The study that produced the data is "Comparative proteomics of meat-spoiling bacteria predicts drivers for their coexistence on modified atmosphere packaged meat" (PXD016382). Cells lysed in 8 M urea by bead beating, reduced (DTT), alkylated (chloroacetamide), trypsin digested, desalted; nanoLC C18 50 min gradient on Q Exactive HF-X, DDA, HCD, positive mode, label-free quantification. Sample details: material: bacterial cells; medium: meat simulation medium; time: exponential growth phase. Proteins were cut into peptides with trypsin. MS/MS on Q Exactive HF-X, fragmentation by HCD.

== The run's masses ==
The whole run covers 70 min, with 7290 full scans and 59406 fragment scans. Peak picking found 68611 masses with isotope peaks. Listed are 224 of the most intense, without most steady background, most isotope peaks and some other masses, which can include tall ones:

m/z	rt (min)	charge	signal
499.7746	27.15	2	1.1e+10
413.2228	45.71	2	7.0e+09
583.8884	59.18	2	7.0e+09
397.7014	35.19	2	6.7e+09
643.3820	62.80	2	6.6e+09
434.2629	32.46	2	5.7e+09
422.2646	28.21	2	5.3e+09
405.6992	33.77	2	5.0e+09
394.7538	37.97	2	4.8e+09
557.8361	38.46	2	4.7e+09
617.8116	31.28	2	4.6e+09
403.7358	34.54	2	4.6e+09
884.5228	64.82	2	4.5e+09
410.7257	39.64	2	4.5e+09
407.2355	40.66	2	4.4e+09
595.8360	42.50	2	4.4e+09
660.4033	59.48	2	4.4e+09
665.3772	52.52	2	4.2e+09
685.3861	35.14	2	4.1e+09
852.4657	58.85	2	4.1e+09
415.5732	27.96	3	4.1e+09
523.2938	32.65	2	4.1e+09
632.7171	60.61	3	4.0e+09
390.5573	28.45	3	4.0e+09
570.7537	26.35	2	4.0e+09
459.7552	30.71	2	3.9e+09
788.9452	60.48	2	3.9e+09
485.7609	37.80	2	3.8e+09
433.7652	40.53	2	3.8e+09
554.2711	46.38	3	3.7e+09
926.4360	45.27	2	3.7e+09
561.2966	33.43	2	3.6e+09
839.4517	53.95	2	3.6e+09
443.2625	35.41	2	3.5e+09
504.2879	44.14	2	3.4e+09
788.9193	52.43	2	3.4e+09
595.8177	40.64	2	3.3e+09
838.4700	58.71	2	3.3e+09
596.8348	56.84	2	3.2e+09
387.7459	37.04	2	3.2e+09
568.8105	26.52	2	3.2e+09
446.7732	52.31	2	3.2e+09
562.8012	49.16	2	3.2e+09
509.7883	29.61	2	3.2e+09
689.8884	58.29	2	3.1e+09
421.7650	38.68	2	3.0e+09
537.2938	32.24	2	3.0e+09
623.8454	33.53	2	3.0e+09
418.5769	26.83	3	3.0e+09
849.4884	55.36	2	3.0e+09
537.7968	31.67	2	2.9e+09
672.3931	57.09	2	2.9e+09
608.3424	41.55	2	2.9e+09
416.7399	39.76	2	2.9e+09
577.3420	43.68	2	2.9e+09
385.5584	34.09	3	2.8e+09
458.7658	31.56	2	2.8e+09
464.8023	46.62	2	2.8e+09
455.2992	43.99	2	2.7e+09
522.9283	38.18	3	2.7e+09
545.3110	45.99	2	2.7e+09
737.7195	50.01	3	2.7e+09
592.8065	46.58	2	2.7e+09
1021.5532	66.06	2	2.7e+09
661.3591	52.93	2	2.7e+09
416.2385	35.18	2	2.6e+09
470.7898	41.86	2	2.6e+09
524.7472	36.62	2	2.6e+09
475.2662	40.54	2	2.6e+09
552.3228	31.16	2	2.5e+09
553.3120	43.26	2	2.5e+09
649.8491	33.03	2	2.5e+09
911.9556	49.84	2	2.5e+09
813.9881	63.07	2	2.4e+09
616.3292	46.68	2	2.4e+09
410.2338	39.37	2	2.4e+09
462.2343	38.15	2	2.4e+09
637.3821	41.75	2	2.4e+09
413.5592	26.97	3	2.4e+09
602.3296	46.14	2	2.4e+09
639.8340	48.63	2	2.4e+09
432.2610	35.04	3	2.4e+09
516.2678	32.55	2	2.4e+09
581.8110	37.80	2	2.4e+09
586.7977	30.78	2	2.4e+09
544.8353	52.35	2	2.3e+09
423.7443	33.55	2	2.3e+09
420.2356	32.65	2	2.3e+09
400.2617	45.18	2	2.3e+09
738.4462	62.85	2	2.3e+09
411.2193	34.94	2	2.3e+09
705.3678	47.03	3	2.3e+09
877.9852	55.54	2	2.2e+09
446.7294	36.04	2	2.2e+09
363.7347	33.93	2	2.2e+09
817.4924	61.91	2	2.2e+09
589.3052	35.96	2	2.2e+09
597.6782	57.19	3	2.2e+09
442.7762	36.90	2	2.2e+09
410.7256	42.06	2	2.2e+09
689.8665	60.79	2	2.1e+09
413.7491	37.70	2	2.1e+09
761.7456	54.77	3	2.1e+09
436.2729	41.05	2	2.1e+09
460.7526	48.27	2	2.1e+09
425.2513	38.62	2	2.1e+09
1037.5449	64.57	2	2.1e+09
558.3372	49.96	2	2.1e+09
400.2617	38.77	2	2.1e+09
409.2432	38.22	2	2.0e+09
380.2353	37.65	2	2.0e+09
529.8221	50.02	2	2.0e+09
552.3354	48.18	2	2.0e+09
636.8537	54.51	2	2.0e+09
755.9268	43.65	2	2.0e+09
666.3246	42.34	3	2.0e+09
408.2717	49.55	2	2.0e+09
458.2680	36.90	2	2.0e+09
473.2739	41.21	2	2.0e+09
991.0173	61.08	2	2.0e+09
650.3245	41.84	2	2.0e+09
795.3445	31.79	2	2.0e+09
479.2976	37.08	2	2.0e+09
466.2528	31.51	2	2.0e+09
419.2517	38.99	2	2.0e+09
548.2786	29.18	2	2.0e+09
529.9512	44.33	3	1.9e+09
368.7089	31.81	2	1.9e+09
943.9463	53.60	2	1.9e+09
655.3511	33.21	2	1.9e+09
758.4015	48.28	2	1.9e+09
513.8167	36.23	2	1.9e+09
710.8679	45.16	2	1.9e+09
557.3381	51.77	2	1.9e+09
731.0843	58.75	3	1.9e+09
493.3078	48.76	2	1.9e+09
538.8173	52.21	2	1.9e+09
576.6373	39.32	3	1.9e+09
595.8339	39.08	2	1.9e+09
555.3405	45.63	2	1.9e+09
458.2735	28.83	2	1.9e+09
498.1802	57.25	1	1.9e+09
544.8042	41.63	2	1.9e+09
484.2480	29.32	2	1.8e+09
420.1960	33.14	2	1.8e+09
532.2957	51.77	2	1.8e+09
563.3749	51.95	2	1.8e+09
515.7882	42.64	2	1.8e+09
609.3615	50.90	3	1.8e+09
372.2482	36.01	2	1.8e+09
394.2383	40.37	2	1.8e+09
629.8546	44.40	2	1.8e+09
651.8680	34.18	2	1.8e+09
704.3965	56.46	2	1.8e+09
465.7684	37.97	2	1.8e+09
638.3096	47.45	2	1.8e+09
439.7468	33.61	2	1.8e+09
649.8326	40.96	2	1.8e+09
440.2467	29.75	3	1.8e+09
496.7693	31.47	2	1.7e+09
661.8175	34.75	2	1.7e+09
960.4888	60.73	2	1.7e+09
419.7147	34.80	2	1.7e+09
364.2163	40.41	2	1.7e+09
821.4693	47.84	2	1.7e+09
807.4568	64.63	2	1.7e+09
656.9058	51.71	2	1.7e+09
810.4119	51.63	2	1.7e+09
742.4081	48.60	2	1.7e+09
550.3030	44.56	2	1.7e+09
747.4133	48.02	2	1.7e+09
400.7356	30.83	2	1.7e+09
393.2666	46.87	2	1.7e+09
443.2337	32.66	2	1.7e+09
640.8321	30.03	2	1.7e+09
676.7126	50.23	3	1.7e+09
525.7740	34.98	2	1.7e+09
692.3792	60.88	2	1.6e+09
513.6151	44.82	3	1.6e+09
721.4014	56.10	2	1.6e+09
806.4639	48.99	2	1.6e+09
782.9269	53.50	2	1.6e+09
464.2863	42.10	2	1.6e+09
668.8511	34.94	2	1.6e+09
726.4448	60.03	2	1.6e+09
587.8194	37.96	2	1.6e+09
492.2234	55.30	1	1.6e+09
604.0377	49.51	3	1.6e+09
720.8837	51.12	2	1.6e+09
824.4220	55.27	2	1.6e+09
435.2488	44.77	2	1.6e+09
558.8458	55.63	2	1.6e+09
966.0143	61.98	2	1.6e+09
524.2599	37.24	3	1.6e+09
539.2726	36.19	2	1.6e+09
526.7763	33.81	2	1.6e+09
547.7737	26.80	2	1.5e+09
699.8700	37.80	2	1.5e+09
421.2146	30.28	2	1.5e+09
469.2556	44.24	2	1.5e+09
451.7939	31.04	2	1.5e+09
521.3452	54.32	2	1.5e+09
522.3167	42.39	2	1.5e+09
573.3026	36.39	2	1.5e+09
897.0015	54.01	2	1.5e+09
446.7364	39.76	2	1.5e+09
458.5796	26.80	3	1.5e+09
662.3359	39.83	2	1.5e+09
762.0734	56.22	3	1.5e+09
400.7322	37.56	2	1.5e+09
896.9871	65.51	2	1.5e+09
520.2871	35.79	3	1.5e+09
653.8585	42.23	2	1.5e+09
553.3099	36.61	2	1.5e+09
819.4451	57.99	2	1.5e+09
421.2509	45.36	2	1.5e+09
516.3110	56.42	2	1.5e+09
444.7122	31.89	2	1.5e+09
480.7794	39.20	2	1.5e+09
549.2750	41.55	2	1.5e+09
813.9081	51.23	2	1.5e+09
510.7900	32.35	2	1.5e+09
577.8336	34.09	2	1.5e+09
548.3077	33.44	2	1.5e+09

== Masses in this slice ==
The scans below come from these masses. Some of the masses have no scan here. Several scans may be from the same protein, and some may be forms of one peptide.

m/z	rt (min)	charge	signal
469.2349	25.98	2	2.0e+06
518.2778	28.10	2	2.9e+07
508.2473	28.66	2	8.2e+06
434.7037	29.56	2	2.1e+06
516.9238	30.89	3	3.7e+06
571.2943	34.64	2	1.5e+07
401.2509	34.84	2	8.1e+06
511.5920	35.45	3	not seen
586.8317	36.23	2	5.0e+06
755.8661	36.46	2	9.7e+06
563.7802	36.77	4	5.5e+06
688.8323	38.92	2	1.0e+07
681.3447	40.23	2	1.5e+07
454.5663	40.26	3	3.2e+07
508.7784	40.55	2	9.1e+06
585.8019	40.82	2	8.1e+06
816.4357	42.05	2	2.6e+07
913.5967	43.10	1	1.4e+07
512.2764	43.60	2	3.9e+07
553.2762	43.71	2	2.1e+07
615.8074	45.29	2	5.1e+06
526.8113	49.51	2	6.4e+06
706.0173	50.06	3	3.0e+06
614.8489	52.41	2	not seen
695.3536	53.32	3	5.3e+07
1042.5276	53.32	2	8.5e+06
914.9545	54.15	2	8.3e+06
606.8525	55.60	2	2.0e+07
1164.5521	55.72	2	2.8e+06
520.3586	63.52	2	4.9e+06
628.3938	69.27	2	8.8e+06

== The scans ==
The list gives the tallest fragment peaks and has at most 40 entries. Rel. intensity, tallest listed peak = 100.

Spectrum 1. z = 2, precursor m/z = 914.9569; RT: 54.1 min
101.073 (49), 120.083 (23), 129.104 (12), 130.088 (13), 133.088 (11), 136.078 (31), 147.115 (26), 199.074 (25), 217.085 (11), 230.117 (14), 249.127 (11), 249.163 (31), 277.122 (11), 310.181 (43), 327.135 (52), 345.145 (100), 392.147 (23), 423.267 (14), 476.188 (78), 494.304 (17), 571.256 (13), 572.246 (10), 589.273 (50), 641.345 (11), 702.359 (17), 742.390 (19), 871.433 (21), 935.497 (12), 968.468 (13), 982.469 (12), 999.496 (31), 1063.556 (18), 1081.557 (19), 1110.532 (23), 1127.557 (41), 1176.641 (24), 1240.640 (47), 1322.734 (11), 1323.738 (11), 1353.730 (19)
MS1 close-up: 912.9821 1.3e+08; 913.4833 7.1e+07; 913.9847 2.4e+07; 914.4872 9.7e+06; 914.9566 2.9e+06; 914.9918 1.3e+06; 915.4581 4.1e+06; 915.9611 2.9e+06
Assignments: 147.115 (y1) | 310.181 (y2) | 423.267 (y3) | 494.304 (y4) | 641.345 (y5) | 742.390 (y6) | 871.433 (y7) | 999.496 (y8) | 1127.557 (y9) | 1240.640 (y10) | 1353.730 (y11) | 217.085 (b2) | 345.145 (b3) | 476.188 (b4) | 589.273 (b5) | 702.359 (b6) | 129.104 (y1-H2O) | 130.088 (y1-NH3) | 935.497 (y8-CH4SO) | 982.469 (y8-NH3) | 1063.556 (y9-CH4SO) | 1110.532 (y9-NH3) | 1176.641 (y10-CH4SO) | 199.074 (b2-H2O) | 327.135 (b3-H2O) | 572.246 (b5-NH3) | 230.117 (internal-TQ) | 101.073 (imm. Q) | 136.078 (imm. Y)
Match: DTQMLLQQETM(ox)ALYK
Conf.: confident
From: Membrane protein insertase YidC (oxaAA, A0A2X0SB37)

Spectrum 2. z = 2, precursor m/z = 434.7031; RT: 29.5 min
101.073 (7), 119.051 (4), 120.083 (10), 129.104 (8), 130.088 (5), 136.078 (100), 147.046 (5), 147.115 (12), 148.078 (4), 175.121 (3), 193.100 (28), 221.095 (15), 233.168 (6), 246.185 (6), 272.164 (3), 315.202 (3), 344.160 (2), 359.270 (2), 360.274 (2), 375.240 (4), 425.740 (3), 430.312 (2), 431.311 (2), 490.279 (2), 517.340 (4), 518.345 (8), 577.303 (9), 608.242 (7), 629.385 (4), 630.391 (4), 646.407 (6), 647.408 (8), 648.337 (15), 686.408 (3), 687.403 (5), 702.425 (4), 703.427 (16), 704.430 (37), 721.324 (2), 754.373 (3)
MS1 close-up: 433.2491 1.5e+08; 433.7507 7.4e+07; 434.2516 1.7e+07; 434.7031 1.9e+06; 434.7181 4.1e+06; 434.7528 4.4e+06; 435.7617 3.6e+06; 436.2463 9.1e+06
Assignments: 147.115 (y1) | 608.242 (y5) | 721.324 (y6) | 130.088 (y1-NH3) | 233.168 (a2) | 120.083 (imm. F)
Match: FIDDC(cam)AK
Conf.: probable
From: Putative acetyltransferase (Polyamine degradation) (yyaT, A0A2X0SH31)

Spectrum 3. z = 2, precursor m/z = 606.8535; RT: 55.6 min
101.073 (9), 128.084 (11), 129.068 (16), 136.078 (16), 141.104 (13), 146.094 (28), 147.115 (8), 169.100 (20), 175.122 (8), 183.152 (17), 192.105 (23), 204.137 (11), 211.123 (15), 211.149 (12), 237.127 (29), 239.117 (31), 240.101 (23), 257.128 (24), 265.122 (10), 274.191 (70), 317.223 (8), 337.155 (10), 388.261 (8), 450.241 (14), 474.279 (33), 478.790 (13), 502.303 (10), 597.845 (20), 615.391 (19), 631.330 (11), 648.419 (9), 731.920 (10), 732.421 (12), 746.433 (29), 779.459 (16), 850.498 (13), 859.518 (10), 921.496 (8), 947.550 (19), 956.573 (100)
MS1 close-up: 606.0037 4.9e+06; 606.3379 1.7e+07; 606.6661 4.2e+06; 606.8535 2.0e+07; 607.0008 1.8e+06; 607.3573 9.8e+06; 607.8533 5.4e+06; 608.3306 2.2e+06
Assignments: 175.122 (y1) | 274.191 (y2) | 502.303 (y4) | 615.391 (y5) | 746.433 (y6) | 859.518 (y7) | 956.573 (y8) | 478.790 (y8²⁺) | 257.128 (b2) | 239.117 (b2-H2O) | 240.101 (b2-NH3) | 337.155 (b3-NH3) | 450.241 (b4-NH3) | 921.496 (b8-H2O) | 101.073 (a1) | 597.845 (prec-H2O²⁺) | 183.152 (internal-PL-CO) | 211.149 (internal-PL)
Match: QQPLMLLDVR
Conf.: confident
From: Putative rhodanese-related sulfurtransferase (BTBSAS_180001, A0A2X0QGC3)
Further peaks fit a co-eluting peptide: YTPAMFIAIGK, 2+, precursor 606.34. Ions: 147.115 (y1) | 204.137 (y2) | 265.122 (b2) | 317.223 (y3) | 388.261 (y4) | 648.419 (y6) | 779.459 (y7) | 850.498 (y8) | 947.550 (y9)

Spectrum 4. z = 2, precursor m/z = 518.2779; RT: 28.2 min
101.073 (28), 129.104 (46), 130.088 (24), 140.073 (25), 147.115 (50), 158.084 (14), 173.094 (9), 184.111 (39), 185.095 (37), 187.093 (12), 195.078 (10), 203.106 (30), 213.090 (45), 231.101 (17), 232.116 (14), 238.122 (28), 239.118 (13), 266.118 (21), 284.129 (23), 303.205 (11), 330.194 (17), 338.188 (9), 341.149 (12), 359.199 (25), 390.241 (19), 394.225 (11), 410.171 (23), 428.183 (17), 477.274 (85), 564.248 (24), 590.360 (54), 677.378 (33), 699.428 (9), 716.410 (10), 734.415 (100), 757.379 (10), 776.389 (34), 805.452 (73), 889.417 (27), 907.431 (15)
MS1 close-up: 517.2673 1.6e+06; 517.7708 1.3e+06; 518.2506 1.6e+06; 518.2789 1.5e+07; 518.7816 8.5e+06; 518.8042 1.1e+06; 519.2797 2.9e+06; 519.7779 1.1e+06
Assignments: 147.115 (y1) | 303.205 (y3) | 390.241 (y4) | 477.274 (y5) | 590.360 (y6) | 734.415 (y8) | 805.452 (y9) | 231.101 (b2) | 129.104 (y1-H2O) | 130.088 (y1-NH3) | 330.194 (y7-H2O²⁺) | 716.410 (y8-H2O) | 359.199 (y8-NH3²⁺) | 394.225 (y9-H2O²⁺) | 213.090 (b2-H2O) | 284.129 (b3-H2O) | 341.149 (b4-H2O) | 428.183 (b5-H2O) | 203.106 (a2) | 173.094 (internal-TA)
Match: ETAGSISSGVK
Conf.: confident
From: Penicillin-binding protein (CNY62_03345, A0A1D2LJQ6)

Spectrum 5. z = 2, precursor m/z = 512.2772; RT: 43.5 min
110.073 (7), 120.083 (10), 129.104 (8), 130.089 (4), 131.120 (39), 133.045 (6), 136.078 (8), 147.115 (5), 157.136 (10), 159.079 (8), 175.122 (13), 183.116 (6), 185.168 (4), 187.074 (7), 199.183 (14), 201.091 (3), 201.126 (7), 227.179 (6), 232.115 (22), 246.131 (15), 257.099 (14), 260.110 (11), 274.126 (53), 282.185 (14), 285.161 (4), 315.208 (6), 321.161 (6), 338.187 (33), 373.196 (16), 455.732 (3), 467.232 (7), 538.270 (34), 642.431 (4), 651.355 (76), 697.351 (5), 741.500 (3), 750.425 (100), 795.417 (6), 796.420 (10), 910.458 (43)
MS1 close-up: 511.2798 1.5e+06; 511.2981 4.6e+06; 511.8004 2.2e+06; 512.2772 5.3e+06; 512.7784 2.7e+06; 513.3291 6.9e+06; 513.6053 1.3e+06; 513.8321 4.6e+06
Assignments: 175.122 (y1) | 338.187 (y2) | 467.232 (y3) | 538.270 (y4) | 651.355 (y5) | 750.425 (y6) | 910.458 (y7) | 455.732 (y7²⁺) | 274.126 (b2) | 373.196 (b3) | 321.161 (y2-NH3) | 246.131 (a2) | 201.091 (internal-AE) | 232.115 (internal-C(cam)V-CO) | 260.110 (internal-C(cam)V) | 133.045 (imm. C(cam)) | 136.078 (imm. Y)
Match: IC(cam)VLAEYR
Conf.: confident
From: Putative acetyltransferase (Polyamine degradation) (yyaT, A0A2X0SH31)

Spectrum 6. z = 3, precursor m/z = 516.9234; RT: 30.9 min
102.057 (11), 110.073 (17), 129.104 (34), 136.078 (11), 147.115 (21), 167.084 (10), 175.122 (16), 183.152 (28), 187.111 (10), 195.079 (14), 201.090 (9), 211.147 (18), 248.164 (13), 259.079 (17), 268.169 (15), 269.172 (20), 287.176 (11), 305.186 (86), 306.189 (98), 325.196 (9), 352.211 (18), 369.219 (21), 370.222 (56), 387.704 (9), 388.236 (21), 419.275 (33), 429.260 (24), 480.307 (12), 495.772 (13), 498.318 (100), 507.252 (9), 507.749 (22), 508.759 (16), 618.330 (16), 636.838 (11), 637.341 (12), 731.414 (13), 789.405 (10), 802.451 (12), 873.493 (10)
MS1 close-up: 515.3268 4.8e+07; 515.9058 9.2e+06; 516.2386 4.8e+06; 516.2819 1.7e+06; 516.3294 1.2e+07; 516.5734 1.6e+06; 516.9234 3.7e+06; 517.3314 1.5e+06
Assignments: 175.122 (y1) | 618.330 (y5) | 731.414 (y6) | 802.451 (y7) | 873.493 (y8) | 636.838 (y12²⁺) | 259.079 (b2-H2O) | 102.057 (a1) | 637.341 (y12²⁺ iso1)
Match: EM(ox)AEAQAALDAEKR
Conf.: probable
From: Membrane protein insertase YidC (oxaAA, A0A2X0SB37)

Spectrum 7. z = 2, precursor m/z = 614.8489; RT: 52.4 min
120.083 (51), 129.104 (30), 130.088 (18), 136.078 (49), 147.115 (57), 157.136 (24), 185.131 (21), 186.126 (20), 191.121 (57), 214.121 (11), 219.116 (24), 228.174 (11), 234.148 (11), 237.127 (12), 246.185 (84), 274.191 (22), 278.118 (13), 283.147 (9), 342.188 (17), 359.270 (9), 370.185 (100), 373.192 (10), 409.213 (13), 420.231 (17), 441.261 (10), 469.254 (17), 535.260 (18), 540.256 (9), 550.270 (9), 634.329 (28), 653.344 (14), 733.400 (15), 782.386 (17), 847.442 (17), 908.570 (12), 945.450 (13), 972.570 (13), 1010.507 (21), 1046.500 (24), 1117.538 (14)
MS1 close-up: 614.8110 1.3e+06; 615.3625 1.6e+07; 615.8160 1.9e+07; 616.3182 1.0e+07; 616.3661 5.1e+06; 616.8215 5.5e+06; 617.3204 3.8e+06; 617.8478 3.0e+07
Assignments: 274.191 (y2) | 972.570 (y8) | 373.192 (y6-NH3²⁺)
Match: QQPLM(ox)LLDVR
Conf.: possible
From: Putative rhodanese-related sulfurtransferase (BTBSAS_180001, A0A2X0QGC3), if the peptide is right

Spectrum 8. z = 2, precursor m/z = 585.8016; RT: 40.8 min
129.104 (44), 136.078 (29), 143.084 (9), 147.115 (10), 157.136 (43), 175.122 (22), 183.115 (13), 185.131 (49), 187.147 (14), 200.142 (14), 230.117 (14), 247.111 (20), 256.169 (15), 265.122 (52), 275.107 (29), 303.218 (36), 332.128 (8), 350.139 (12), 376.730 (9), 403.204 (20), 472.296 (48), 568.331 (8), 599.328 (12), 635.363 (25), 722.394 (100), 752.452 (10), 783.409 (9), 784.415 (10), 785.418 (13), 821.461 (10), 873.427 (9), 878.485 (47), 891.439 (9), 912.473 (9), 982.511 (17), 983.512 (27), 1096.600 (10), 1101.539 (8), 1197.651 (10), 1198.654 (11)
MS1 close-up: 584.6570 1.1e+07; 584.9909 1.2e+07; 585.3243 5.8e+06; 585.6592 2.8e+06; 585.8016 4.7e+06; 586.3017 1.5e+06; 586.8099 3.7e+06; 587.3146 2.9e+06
Assignments: 175.122 (y1) | 472.296 (y4) | 635.363 (y5) | 722.394 (y6) | 821.461 (y7) | 878.485 (y8) | 350.139 (b3) | 275.107 (b2-H2O) | 332.128 (b3-H2O) | 265.122 (a2) | 136.078 (imm. Y)
Match: EYGVSYPTVR
Conf.: confident
From: DUF2089 domain-containing protein (CNY62_01400, A0A1D2KSX0)

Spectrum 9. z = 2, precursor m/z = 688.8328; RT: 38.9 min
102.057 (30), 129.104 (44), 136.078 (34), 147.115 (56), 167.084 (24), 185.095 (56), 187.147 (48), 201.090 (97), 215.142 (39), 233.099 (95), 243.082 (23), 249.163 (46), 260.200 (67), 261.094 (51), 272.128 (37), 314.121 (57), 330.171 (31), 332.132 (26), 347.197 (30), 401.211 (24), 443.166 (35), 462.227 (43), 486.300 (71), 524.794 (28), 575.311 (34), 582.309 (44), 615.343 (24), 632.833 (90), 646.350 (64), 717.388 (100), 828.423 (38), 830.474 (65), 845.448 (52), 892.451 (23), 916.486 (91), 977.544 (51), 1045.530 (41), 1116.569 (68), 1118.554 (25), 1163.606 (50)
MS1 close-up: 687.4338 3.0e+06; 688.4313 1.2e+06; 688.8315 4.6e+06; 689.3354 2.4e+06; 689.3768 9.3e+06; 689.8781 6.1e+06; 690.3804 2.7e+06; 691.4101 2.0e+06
Assignments: 147.115 (y1) | 347.197 (y3) | 462.227 (y4) | 575.311 (y5) | 646.350 (y6) | 717.388 (y7) | 845.448 (y8) | 916.486 (y9) | 1045.530 (y10) | 1116.569 (y11) | 261.094 (b2) | 332.132 (b3) | 129.104 (y1-H2O) | 330.171 (y3-NH3) | 828.423 (y8-NH3) | 243.082 (b2-H2O) | 314.121 (b3-H2O) | 443.166 (b4-H2O) | 102.057 (a1) | 233.099 (a2) | 201.090 (internal-AE) | 272.128 (internal-AEA)
Match: EMAEAQAALDAEK
Conf.: confident
From: Membrane protein insertase YidC (oxaAA, A0A2X0SB37)
Further peaks fit a co-eluting peptide: ITDAFSKEPELK, 2+, precursor 689.38. Ions: 215.142 (b2) | 260.200 (y2) | 401.211 (b4) | 486.300 (y4) | 615.343 (y5) | 830.474 (y7) | 892.451 (b8) | 977.544 (y8) | 1118.554 (b10) | 1163.606 (y10)

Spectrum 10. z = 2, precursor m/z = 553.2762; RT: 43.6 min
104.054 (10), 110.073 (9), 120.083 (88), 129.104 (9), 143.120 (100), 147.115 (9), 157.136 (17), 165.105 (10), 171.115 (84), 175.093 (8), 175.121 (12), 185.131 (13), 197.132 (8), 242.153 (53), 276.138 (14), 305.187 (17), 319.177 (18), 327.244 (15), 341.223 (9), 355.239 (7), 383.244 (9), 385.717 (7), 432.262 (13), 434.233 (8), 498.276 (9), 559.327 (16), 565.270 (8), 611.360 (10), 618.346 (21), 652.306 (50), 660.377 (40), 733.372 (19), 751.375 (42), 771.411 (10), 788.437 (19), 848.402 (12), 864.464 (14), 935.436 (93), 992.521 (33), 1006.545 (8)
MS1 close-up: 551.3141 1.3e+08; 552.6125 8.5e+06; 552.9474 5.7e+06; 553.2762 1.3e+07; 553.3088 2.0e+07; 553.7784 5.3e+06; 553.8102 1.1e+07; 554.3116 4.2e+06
Assignments: 175.121 (y1) | 319.177 (y3) | 432.262 (y4) | 618.346 (y5) | 733.372 (y6) | 848.402 (y7) | 935.436 (y8) | 171.115 (b2) | 143.120 (a2)
Match: AVSDDWLGSR
Conf.: confident
From: Putative phosphatidylglycerol lysyltransferase (BTBSAS_260009, A0A1D2JS79)

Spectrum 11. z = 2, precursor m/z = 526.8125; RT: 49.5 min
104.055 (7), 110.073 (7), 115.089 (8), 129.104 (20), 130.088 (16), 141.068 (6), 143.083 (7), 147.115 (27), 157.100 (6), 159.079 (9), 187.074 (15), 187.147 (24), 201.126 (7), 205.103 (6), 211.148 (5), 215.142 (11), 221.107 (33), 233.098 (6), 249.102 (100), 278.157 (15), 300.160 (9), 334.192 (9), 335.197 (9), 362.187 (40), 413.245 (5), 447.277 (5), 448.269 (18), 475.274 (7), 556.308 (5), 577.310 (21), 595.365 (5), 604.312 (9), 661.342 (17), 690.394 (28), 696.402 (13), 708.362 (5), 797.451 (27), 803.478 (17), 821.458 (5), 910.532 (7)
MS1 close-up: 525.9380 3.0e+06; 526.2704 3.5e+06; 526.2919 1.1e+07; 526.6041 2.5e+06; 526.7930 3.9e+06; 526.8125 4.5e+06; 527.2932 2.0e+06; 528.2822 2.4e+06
Assignments: 147.115 (y1) | 335.197 (y3) | 696.402 (y6) | 797.451 (y7) | 910.532 (y8) | 143.083 (b2) | 129.104 (y1-H2O) | 130.088 (y1-NH3) | 115.089 (a2)
Match: AAITTFLSTK
Conf.: confident
From: Membrane protein insertase YidC (oxaAA, A0A2X0SB37)

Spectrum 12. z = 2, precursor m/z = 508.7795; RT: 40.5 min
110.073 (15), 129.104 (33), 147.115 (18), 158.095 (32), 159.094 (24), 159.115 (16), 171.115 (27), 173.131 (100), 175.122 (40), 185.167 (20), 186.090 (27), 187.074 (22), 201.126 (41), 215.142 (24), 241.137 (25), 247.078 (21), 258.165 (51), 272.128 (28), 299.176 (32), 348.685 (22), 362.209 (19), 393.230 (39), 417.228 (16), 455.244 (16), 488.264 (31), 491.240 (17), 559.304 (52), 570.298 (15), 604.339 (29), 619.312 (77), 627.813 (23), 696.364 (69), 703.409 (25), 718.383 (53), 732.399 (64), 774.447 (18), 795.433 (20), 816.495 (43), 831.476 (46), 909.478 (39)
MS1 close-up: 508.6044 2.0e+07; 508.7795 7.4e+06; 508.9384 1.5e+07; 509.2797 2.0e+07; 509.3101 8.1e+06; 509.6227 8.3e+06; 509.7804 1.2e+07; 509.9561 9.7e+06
Assignments: 175.122 (y1) | 619.312 (y5) | 718.383 (y6) | 831.476 (y7) | 186.090 (b2) | 299.176 (b3) | 158.095 (a2)
Match: NALVSIEDR
Conf.: confident
From: Penicillin-binding protein (CNY62_03345, A0A1D2LJQ6)

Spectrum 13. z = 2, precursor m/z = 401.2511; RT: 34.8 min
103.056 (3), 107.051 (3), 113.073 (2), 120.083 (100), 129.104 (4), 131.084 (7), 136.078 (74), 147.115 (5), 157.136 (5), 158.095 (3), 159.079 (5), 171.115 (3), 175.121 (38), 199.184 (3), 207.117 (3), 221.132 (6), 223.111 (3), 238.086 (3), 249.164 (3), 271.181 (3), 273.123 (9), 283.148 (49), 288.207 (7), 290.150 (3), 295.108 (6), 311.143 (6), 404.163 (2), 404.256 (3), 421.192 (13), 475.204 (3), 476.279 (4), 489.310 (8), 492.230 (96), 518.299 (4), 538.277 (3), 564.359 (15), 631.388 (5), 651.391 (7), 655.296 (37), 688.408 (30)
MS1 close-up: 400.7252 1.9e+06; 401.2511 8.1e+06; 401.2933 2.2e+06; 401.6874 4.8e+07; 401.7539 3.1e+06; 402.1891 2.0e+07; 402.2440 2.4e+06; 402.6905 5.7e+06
Assignments: 147.115 (y1) | 404.256 (y4) | 518.299 (y5) | 631.388 (y6) | 688.408 (y7) | 171.115 (b2) | 129.104 (y1-H2O)
Match: IGLNTGVK
Conf.: probable
From: Penicillin-binding protein (CNY62_03345, A0A1D2LJQ6)

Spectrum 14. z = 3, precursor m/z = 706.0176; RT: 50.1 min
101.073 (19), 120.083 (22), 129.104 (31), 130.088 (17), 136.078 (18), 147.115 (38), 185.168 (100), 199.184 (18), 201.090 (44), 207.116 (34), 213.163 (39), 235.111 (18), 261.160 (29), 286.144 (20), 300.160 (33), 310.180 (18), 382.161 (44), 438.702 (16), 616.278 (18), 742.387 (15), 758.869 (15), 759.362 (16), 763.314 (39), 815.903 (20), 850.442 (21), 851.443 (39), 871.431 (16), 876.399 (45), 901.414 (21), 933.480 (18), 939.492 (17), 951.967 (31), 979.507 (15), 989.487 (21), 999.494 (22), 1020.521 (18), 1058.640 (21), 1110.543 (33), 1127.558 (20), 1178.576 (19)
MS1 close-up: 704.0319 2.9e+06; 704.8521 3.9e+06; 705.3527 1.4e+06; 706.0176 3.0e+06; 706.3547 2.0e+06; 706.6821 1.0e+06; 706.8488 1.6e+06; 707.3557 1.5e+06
Relative to scan 1, the neutral mass is about 287.13 Da heavier. Shared peaks include scan 1's y1, y2, y6, y7, y8 and y9. Shifted by that mass: that scan's b4 to 763.314 (b6 here), b5 to 876.399 (b7 here), b6 to 989.487 (b8 here).
Assignments: 147.115 (y1) | 310.180 (y2) | 742.387 (y6) | 871.431 (y7) | 999.494 (y8) | 1127.558 (y9) | 616.278 (b5) | 763.314 (b6) | 382.161 (b6²⁺) | 876.399 (b7) | 438.702 (b7²⁺) | 989.487 (b8) | 129.104 (y1-H2O) | 130.088 (y1-NH3) | 1110.543 (y9-NH3) | 101.073 (imm. Q) | 136.078 (imm. Y)
Match: DRDTQM(ox)LLQQETM(ox)ALYK
Conf.: confident
From: Membrane protein insertase YidC (oxaAA, A0A2X0SB37)

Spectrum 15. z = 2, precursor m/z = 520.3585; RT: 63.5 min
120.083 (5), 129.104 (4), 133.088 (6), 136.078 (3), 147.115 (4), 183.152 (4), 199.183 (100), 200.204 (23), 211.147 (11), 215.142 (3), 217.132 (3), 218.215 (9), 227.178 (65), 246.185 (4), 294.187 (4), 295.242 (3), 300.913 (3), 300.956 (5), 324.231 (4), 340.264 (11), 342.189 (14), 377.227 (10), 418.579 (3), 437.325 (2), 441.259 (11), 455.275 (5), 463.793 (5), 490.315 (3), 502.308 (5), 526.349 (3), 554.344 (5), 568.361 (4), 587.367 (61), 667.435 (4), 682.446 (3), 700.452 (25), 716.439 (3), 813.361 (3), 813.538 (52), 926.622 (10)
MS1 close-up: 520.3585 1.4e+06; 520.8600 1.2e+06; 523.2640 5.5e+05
Assignments: 147.115 (y1) | 246.185 (y2) | 377.227 (y3) | 490.315 (y4) | 587.367 (y5) | 294.187 (y5²⁺) | 700.452 (y6) | 813.538 (y7) | 926.622 (y8) | 227.178 (b2) | 340.264 (b3) | 129.104 (y1-H2O) | 199.183 (a2) | 183.152 (internal-LP-CO) | 211.147 (internal-LP) | 324.231 (internal-ILP) | 342.189 (internal-PLM) | 441.259 (internal-PLMV) | 455.275 (internal-LPLM)
Match: LLILPLMVK
Conf.: confident
From: Membrane protein insertase YidC (oxaAA, A0A2X0SB37)

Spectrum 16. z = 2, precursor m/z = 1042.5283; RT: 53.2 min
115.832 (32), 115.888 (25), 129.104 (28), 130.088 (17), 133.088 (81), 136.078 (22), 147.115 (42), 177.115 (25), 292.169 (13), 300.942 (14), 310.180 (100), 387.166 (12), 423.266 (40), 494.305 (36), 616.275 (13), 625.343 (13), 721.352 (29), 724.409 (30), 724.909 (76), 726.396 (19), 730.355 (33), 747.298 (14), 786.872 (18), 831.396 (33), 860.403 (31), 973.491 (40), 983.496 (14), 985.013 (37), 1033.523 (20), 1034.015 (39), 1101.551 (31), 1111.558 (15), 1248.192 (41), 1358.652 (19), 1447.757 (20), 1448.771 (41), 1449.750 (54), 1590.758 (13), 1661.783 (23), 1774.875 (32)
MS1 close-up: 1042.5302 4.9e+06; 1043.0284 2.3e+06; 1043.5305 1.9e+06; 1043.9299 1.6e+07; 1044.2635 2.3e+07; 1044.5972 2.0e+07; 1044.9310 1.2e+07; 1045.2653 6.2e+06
Relative to scan 14, the neutral mass is about 31.99 Da lighter. The peaks in common include scan 14's b5, y1 and y2.
Assignments: 147.115 (y1) | 310.180 (y2) | 423.266 (y3) | 494.305 (y4) | 625.343 (y5) | 726.396 (y6) | 983.496 (y8) | 1111.558 (y9) | 985.013 (y16²⁺) | 387.166 (b3) | 616.275 (b5) | 860.403 (b7) | 973.491 (b8) | 1101.551 (b9) | 1358.652 (b11) | 730.355 (b12²⁺) | 1590.758 (b13) | 1661.783 (b14) | 831.396 (b14²⁺) | 1774.875 (b15) | 129.104 (y1-H2O) | 130.088 (y1-NH3) | 292.169 (y2-H2O) | 721.352 (b12-H2O²⁺) | 786.872 (b13-H2O²⁺) | 1033.523 (prec-H2O²⁺) | 1034.015 (prec-NH3²⁺) | 136.078 (imm. Y)
Match: DRDTQMLLQQETMALYK
Conf.: confident
From: Membrane protein insertase YidC (oxaAA, A0A2X0SB37)

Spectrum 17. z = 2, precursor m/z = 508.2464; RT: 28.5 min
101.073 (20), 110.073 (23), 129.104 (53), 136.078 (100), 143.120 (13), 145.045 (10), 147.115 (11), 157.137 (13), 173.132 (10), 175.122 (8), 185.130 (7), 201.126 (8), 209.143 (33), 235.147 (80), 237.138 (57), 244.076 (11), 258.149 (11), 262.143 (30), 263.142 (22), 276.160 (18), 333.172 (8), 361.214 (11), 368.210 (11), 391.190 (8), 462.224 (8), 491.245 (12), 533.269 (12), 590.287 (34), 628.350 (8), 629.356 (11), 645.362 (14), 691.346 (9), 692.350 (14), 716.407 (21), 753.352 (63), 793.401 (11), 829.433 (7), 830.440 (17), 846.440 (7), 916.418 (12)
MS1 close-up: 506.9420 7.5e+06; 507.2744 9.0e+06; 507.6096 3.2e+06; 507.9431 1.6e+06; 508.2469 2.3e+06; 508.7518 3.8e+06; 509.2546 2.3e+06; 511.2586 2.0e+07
Assignments: 147.115 (y1) | 276.160 (y2) | 391.190 (y3) | 462.224 (y4) | 533.269 (y5) | 590.287 (y6) | 753.352 (y7) | 916.418 (y8) | 263.142 (b2) | 129.104 (y1-H2O) | 258.149 (y2-H2O) | 235.147 (a2) | 136.078 (imm. Y)
Match: VYYGAADEK
Conf.: confident
From: tRNA-specific adenosine deaminase (tadA, A0A1D2KF45)

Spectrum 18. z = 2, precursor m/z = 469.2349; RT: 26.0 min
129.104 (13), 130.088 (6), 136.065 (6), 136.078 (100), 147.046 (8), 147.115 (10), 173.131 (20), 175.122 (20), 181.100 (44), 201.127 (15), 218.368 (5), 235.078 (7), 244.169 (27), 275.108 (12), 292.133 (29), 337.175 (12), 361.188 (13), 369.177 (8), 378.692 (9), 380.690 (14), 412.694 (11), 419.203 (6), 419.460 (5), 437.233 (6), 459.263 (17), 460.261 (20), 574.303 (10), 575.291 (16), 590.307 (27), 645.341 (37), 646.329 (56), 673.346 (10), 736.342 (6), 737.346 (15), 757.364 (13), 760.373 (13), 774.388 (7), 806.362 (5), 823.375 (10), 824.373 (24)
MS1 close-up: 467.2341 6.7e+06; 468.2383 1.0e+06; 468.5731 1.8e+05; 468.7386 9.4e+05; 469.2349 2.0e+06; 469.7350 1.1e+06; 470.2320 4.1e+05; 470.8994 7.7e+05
Assignments: 147.115 (y1) | 244.169 (y2) | 459.263 (y4) | 590.307 (y5) | 737.346 (y6) | 369.177 (y6²⁺) | 824.373 (y7) | 412.694 (y7²⁺) | 201.127 (b2) | 129.104 (y1-H2O) | 130.088 (y1-NH3) | 673.346 (y6-CH4SO) | 337.175 (y6-CH4SO²⁺) | 760.373 (y7-CH4SO) | 806.362 (y7-H2O) | 380.690 (y7-CH4SO²⁺) | 173.131 (a2) | 437.233 (prec-CH4SO²⁺)
Match: LSM(ox)MSQPK
Conf.: probable
From: Membrane protein insertase YidC (oxaAA, A0A2X0SB37)
Further peaks fit a co-eluting peptide: YQANVADR, 2+, precursor 468.74. Ions: 175.122 (y1) | 292.133 (b2) | 361.188 (y3) | 460.261 (y4) | 574.303 (y5) | 645.341 (y6)

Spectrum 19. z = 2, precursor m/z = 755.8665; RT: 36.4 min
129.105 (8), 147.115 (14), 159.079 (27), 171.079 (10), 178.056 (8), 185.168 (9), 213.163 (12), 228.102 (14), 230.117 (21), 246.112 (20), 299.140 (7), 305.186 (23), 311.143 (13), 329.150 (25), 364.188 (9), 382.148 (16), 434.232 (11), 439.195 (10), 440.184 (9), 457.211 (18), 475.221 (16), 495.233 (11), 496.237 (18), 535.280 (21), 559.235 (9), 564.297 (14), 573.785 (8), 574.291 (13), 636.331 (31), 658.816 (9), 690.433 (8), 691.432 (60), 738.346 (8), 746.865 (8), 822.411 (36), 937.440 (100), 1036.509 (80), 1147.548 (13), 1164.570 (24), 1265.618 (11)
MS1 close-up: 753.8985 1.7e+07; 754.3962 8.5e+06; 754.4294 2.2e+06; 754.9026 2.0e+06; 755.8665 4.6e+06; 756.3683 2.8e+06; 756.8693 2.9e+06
Assignments: 147.115 (y1) | 305.186 (y3) | 434.232 (y4) | 535.280 (y5) | 636.331 (y6) | 822.411 (y7) | 937.440 (y8) | 1036.509 (y9) | 1164.570 (y10) | 1265.618 (y11) | 159.079 (b2) | 246.112 (b3) | 475.221 (b5) | 574.291 (b6) | 129.105 (y1-H2O) | 1147.548 (y10-NH3) | 573.785 (y10-H2O²⁺) | 228.102 (b3-H2O) | 329.150 (b4-H2O) | 457.211 (b5-H2O) | 746.865 (prec-H2O²⁺) | 230.117 (internal-TQ)
Match: TGSTQVDWTTEGTK
Conf.: confident
From: Penicillin-binding protein (CNY62_03345, A0A1D2LJQ6)

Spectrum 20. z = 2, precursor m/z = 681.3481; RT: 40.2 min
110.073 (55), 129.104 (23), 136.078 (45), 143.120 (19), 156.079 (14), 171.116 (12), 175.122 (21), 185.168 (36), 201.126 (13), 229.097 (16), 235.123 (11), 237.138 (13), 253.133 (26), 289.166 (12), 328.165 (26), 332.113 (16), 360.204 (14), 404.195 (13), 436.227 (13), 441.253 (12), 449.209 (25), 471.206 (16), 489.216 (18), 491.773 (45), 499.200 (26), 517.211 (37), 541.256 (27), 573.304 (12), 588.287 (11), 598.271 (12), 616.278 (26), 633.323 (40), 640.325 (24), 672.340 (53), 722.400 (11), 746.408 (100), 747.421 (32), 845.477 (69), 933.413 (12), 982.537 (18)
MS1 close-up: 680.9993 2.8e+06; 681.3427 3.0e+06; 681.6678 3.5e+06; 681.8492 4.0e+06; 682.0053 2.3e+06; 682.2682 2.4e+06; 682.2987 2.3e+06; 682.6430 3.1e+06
Assignments: 175.122 (y1) | 289.166 (y3) | 360.204 (y4) | 633.323 (y6) | 746.408 (y7) | 845.477 (y8) | 982.537 (y9) | 491.773 (y9²⁺) | 573.304 (y10²⁺) | 517.211 (b4) | 616.278 (b5) | 499.200 (b4-H2O) | 598.271 (b5-H2O) | 489.216 (a4) | 588.287 (a5) | 672.340 (prec-H2O²⁺) | 237.138 (internal-HV) | 110.073 (imm. H) | 136.078 (imm. Y)
Match: ESYHVIC(cam)LAGGR
Conf.: confident
From: Putative rhodanese-related sulfurtransferase (BTBSAS_180001, A0A2X0QGC3)

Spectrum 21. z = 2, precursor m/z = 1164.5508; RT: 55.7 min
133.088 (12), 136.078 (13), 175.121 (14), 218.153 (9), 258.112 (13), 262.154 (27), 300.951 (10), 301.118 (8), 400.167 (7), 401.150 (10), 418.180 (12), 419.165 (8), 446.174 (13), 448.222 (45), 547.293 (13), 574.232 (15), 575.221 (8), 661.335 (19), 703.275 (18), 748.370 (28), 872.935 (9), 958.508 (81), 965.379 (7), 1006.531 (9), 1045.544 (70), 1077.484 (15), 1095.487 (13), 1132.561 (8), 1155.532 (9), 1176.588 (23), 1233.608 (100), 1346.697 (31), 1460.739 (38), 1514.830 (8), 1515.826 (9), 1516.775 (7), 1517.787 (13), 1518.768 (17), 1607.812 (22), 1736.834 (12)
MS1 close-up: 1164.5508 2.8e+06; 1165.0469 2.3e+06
Assignments: 175.121 (y1) | 262.154 (y2) | 448.222 (y4) | 547.293 (y5) | 661.335 (y6) | 748.370 (y7) | 958.508 (y9) | 1045.544 (y10) | 1176.588 (y11) | 1233.608 (y12) | 1346.697 (y13) | 1460.739 (y14) | 1607.812 (y15) | 1736.834 (y16) | 301.118 (b3) | 1095.487 (b9) | 446.174 (b4-H2O) | 574.232 (b5-H2O) | 575.221 (b5-NH3) | 703.275 (b6-H2O) | 965.379 (b8-NH3) | 1077.484 (b9-H2O) | 1155.532 (prec-H2O²⁺) | 258.112 (internal-QE) | 136.078 (imm. Y)
Match: ENGYQEFNLGMSPLSNVGESR
Conf.: confident
From: Putative phosphatidylglycerol lysyltransferase (BTBSAS_260009, A0A1D2JS79)

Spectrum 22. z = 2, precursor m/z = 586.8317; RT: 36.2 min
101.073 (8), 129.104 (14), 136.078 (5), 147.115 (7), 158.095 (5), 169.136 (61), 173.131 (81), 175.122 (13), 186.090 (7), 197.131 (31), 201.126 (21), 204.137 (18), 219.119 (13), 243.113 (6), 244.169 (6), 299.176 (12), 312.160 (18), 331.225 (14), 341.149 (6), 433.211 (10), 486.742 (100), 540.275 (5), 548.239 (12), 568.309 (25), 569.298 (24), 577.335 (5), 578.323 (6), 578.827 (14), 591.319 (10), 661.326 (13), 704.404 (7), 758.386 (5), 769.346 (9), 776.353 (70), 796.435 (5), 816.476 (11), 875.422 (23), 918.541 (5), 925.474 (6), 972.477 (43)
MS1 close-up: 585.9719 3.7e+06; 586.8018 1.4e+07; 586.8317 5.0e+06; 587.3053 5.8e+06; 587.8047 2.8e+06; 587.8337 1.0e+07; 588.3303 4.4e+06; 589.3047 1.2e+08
Relative to scan 12, the neutral mass is about 156.10 Da heavier. The peaks in common include that scan's b2, b3 and y1.
Assignments: 175.122 (y1) | 331.225 (y2) | 186.090 (b2) | 299.176 (b3) | 758.386 (y6-NH3) | 158.095 (a2)
Match: NALVSIEDRR
Conf.: probable
From: Penicillin-binding protein (CNY62_03345, A0A1D2LJQ6)

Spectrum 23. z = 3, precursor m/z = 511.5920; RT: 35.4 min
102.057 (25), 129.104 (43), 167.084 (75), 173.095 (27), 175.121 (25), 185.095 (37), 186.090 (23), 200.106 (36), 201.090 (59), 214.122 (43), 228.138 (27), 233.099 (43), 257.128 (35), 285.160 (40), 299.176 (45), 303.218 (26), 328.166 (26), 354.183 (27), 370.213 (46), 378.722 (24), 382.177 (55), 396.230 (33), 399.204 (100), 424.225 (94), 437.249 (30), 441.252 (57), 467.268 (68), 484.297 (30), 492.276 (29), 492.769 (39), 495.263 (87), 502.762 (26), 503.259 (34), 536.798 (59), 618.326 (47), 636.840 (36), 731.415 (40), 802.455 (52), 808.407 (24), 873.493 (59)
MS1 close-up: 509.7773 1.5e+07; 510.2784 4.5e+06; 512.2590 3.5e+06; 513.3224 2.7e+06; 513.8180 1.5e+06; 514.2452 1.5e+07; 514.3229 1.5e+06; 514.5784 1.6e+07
Against scan 6, this peptide measures about 15.99 Da lighter. Shared peaks include scan 6's y1, y5, y6, y7, y8 and y12²⁺.
Assignments: 175.121 (y1) | 303.218 (y2) | 618.326 (y5) | 731.415 (y6) | 802.455 (y7) | 873.493 (y8) | 437.249 (y8²⁺) | 536.798 (y10²⁺) | 636.840 (y12²⁺) | 492.276 (y9-H2O²⁺) | 492.769 (y9-NH3²⁺) | 102.057 (a1) | 233.099 (a2)
Match: EMAEAQAALDAEKR
Conf.: confident
From: Membrane protein insertase YidC (oxaAA, A0A2X0SB37)

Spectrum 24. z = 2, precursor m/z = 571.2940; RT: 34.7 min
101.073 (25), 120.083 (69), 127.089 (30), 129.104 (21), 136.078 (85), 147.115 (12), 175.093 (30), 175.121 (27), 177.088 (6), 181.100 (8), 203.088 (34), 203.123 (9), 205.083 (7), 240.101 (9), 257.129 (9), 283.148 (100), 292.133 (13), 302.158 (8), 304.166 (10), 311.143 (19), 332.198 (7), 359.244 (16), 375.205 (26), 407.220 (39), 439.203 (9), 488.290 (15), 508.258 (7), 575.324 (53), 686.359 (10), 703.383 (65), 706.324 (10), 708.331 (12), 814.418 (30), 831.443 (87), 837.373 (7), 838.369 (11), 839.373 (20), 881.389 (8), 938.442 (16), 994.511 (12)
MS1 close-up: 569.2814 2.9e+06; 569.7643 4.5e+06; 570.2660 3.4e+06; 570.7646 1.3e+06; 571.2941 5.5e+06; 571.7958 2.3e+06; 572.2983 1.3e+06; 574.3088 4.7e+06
Assignments: 175.121 (y1) | 304.166 (y2) | 375.205 (y3) | 488.290 (y4) | 575.324 (y5) | 703.383 (y6) | 831.443 (y7) | 994.511 (y8) | 311.143 (b2) | 439.203 (b3) | 686.359 (y6-NH3) | 814.418 (y7-NH3) | 407.220 (y7-H2O²⁺) | 283.148 (a2) | 257.129 (internal-QQ) | 292.133 (internal-YQ) | 101.073 (imm. Q) | 120.083 (imm. F) | 136.078 (imm. Y)
Match: FYQQSLAER
Conf.: confident
From: 3-hydroxy-3-methylglutaryl coenzyme A reductase (CNY62_01725, A0A1D2LTJ4)
Further peaks fit a co-eluting peptide: AMVMMNEQGK, 2+, precursor 569.76. Ions: 147.115 (y1) | 203.088 (b2) | 302.158 (b3) | 332.198 (y3) | 706.324 (y6) | 837.373 (y7)

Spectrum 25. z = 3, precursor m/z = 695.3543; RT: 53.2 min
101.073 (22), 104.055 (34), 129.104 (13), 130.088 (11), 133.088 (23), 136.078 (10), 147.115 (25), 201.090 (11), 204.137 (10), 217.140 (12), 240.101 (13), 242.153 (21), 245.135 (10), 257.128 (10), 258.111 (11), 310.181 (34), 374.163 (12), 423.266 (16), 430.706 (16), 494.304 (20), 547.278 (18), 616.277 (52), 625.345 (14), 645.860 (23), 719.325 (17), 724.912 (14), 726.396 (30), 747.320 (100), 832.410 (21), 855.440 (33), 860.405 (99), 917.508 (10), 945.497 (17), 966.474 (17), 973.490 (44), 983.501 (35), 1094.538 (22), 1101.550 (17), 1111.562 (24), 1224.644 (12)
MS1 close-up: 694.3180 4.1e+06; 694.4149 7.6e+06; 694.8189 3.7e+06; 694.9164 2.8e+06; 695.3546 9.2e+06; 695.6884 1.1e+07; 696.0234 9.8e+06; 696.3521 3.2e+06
The same neutral mass as scan 16, in a different charge state and at about the same time. Recurring here: that scan's y1, y2, y3, y4, y5, y6, y8 and y9.
Assignments: 147.115 (y1) | 310.181 (y2) | 423.266 (y3) | 494.304 (y4) | 625.345 (y5) | 726.396 (y6) | 855.440 (y7) | 983.501 (y8) | 1111.562 (y9) | 1224.644 (y10) | 616.277 (b5) | 747.320 (b6) | 374.163 (b6²⁺) | 860.405 (b7) | 430.706 (b7²⁺) | 973.490 (b8) | 1101.550 (b9) | 129.104 (y1-H2O) | 130.088 (y1-NH3) | 966.474 (y8-NH3) | 1094.538 (y9-NH3) | 547.278 (y9-H2O²⁺) | 719.325 (a6) | 832.410 (a7) | 945.497 (a8) | 217.140 (internal-ML-CO) | 240.101 (internal-QE-H2O) | 242.153 (internal-LQ) | 245.135 (internal-ML) | 257.128 (internal-QQ) | 258.111 (internal-QE) | 101.073 (imm. Q) | 104.055 (imm. M) | 136.078 (imm. Y)
Match: DRDTQMLLQQETMALYK
Conf.: confident
From: Membrane protein insertase YidC (oxaAA, A0A2X0SB37)

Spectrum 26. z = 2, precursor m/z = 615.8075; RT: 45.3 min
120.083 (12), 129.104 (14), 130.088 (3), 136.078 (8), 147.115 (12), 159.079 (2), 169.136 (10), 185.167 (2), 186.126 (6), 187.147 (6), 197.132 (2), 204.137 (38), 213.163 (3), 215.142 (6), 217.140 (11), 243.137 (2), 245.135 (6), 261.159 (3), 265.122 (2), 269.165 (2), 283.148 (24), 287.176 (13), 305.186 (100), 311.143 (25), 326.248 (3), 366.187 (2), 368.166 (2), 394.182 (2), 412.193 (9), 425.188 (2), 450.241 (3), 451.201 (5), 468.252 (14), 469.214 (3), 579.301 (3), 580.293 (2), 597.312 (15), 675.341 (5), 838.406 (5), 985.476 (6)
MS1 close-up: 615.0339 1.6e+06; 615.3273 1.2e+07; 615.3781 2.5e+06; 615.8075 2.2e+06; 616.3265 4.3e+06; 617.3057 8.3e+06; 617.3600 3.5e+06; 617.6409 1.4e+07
Assignments: 147.115 (y1) | 675.341 (y6) | 838.406 (y7) | 985.476 (y8) | 245.135 (b2) | 129.104 (y1-H2O) | 130.088 (y1-NH3) | 217.140 (a2) | 120.083 (imm. F) | 136.078 (imm. Y)
Match: LMFYGDEQVK as its M+1 isotope
Conf.: probable
From: Putative phosphatidylglycerol lysyltransferase (BTBSAS_260009, A0A1D2JS79)

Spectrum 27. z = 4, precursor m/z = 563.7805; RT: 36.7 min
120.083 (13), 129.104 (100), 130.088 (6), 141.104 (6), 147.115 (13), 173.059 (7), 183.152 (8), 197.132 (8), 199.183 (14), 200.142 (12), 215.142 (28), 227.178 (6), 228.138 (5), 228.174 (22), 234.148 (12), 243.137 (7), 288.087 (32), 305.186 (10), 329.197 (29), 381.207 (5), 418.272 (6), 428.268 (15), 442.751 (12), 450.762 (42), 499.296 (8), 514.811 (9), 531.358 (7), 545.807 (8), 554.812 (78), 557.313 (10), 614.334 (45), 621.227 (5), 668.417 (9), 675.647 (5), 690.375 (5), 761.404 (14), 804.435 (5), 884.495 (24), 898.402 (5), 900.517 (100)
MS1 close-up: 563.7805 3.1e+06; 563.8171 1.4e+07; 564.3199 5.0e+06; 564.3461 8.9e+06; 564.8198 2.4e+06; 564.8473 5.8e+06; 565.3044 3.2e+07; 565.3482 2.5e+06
Assignments: none made
Match: unidentified

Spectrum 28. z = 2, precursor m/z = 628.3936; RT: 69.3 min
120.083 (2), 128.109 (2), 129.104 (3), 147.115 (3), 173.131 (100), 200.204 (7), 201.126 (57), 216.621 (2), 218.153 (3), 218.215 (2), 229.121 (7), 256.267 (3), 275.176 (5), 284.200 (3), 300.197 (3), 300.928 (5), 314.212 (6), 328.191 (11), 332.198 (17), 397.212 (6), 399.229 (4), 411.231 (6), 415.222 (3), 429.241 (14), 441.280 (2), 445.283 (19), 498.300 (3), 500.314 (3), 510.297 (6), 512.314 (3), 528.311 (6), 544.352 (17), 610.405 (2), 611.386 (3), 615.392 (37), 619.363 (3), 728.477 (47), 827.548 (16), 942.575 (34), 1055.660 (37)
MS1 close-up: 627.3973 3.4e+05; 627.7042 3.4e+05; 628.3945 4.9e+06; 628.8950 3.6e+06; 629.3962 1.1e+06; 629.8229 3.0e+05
Assignments: 147.115 (y1) | 218.153 (y2) | 275.176 (y3) | 332.198 (y4) | 445.283 (y5) | 544.352 (y6) | 615.392 (y7) | 728.477 (y8) | 827.548 (y9) | 942.575 (y10) | 1055.660 (y11) | 201.126 (b2) | 314.212 (b3) | 429.241 (b4) | 528.311 (b5) | 129.104 (y1-H2O) | 411.231 (b4-H2O) | 510.297 (b5-H2O) | 173.131 (a2) | 500.314 (a5) | 229.121 (internal-LD) | 284.200 (internal-VLA) | 328.191 (internal-LDV) | 399.229 (internal-DVLA) | 441.280 (internal-ILDV)
Match: SILDVLAVIGGAK
Conf.: confident
From: ABC transporter ATP-binding protein (bceA, A0A1D2L1R2)

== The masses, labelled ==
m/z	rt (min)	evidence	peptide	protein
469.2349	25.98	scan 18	LSM(ox)MSQPK	oxaAA
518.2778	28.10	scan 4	ETAGSISSGVK	Penicillin-binding protein (A0A1D2LJQ6)
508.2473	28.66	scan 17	VYYGAADEK	tadA
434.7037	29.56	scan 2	FIDDC(cam)AK	yyaT
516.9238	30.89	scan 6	EM(ox)AEAQAALDAEKR	oxaAA
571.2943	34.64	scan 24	FYQQSLAER	3-hydroxy-3-methylglutaryl coenzyme A reductase (A0A1D2LTJ4)
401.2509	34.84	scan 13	IGLNTGVK	Penicillin-binding protein (A0A1D2LJQ6)
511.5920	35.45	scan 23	EMAEAQAALDAEKR	oxaAA
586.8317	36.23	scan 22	NALVSIEDRR	Penicillin-binding protein (A0A1D2LJQ6)
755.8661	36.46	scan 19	TGSTQVDWTTEGTK	Penicillin-binding protein (A0A1D2LJQ6)
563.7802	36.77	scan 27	unlabelled	-
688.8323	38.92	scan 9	EMAEAQAALDAEK	oxaAA
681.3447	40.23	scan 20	ESYHVIC(cam)LAGGR	Putative rhodanese-related sulfurtransferase (A0A2X0QGC3)
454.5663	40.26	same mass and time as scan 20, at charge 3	ESYHVIC(cam)LAGGR	Putative rhodanese-related sulfurtransferase (A0A2X0QGC3)
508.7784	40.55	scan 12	NALVSIEDR	Penicillin-binding protein (A0A1D2LJQ6)
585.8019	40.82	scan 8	EYGVSYPTVR	DUF2089 domain-containing protein (A0A1D2KSX0)
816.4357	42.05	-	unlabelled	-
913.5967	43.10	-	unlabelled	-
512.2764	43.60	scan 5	IC(cam)VLAEYR	yyaT
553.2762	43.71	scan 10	AVSDDWLGSR	Putative phosphatidylglycerol lysyltransferase (A0A1D2JS79)
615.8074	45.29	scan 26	LMFYGDEQVK as its M+1 isotope	Putative phosphatidylglycerol lysyltransferase (A0A1D2JS79)
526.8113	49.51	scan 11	AAITTFLSTK	oxaAA
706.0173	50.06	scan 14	DRDTQM(ox)LLQQETM(ox)ALYK	oxaAA
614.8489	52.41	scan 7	QQPLM(ox)LLDVR (uncertain)	Putative rhodanese-related sulfurtransferase (A0A2X0QGC3), if the peptide is right
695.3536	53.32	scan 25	DRDTQMLLQQETMALYK	oxaAA
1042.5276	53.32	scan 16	DRDTQMLLQQETMALYK	oxaAA
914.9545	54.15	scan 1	DTQMLLQQETM(ox)ALYK	oxaAA
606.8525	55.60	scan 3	QQPLMLLDVR	Putative rhodanese-related sulfurtransferase (A0A2X0QGC3)
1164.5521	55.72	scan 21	ENGYQEFNLGMSPLSNVGESR	Putative phosphatidylglycerol lysyltransferase (A0A1D2JS79)
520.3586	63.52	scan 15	LLILPLMVK	oxaAA
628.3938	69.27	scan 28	SILDVLAVIGGAK	bceA

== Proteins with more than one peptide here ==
- Scans 1, 6, 9, 11, 14, 15, 16, 18, 23 and 25: 7 peptides of Membrane protein insertase YidC (oxaAA, A0A2X0SB37). These scans cover residues 78-86, 112-128, 184-201 and 259-272 of its 295 residues.
- Scans 2 and 5: 2 peptides of Putative acetyltransferase (Polyamine degradation) (yyaT, A0A2X0SH31). These scans cover residues 64-70 and 74-81 of its 143 residues.
- Scans 3 and 20: 2 peptides of Putative rhodanese-related sulfurtransferase (BTBSAS_180001, A0A2X0QGC3). These scans cover residues 15-24 and 56-67 of its 99 residues. Scan 7 may belong here too.
- Scans 4, 12, 13, 19 and 22: 5 peptides of Penicillin-binding protein (CNY62_03345, A0A1D2LJQ6). These scans cover residues 102-111, 451-458, 568-581 and 673-683 of its 699 residues.
- Scans 10, 21 and 26: 3 peptides of Putative phosphatidylglycerol lysyltransferase (BTBSAS_260009, A0A1D2JS79). These scans cover residues 119-128, 676-685 and 759-779 of its 875 residues.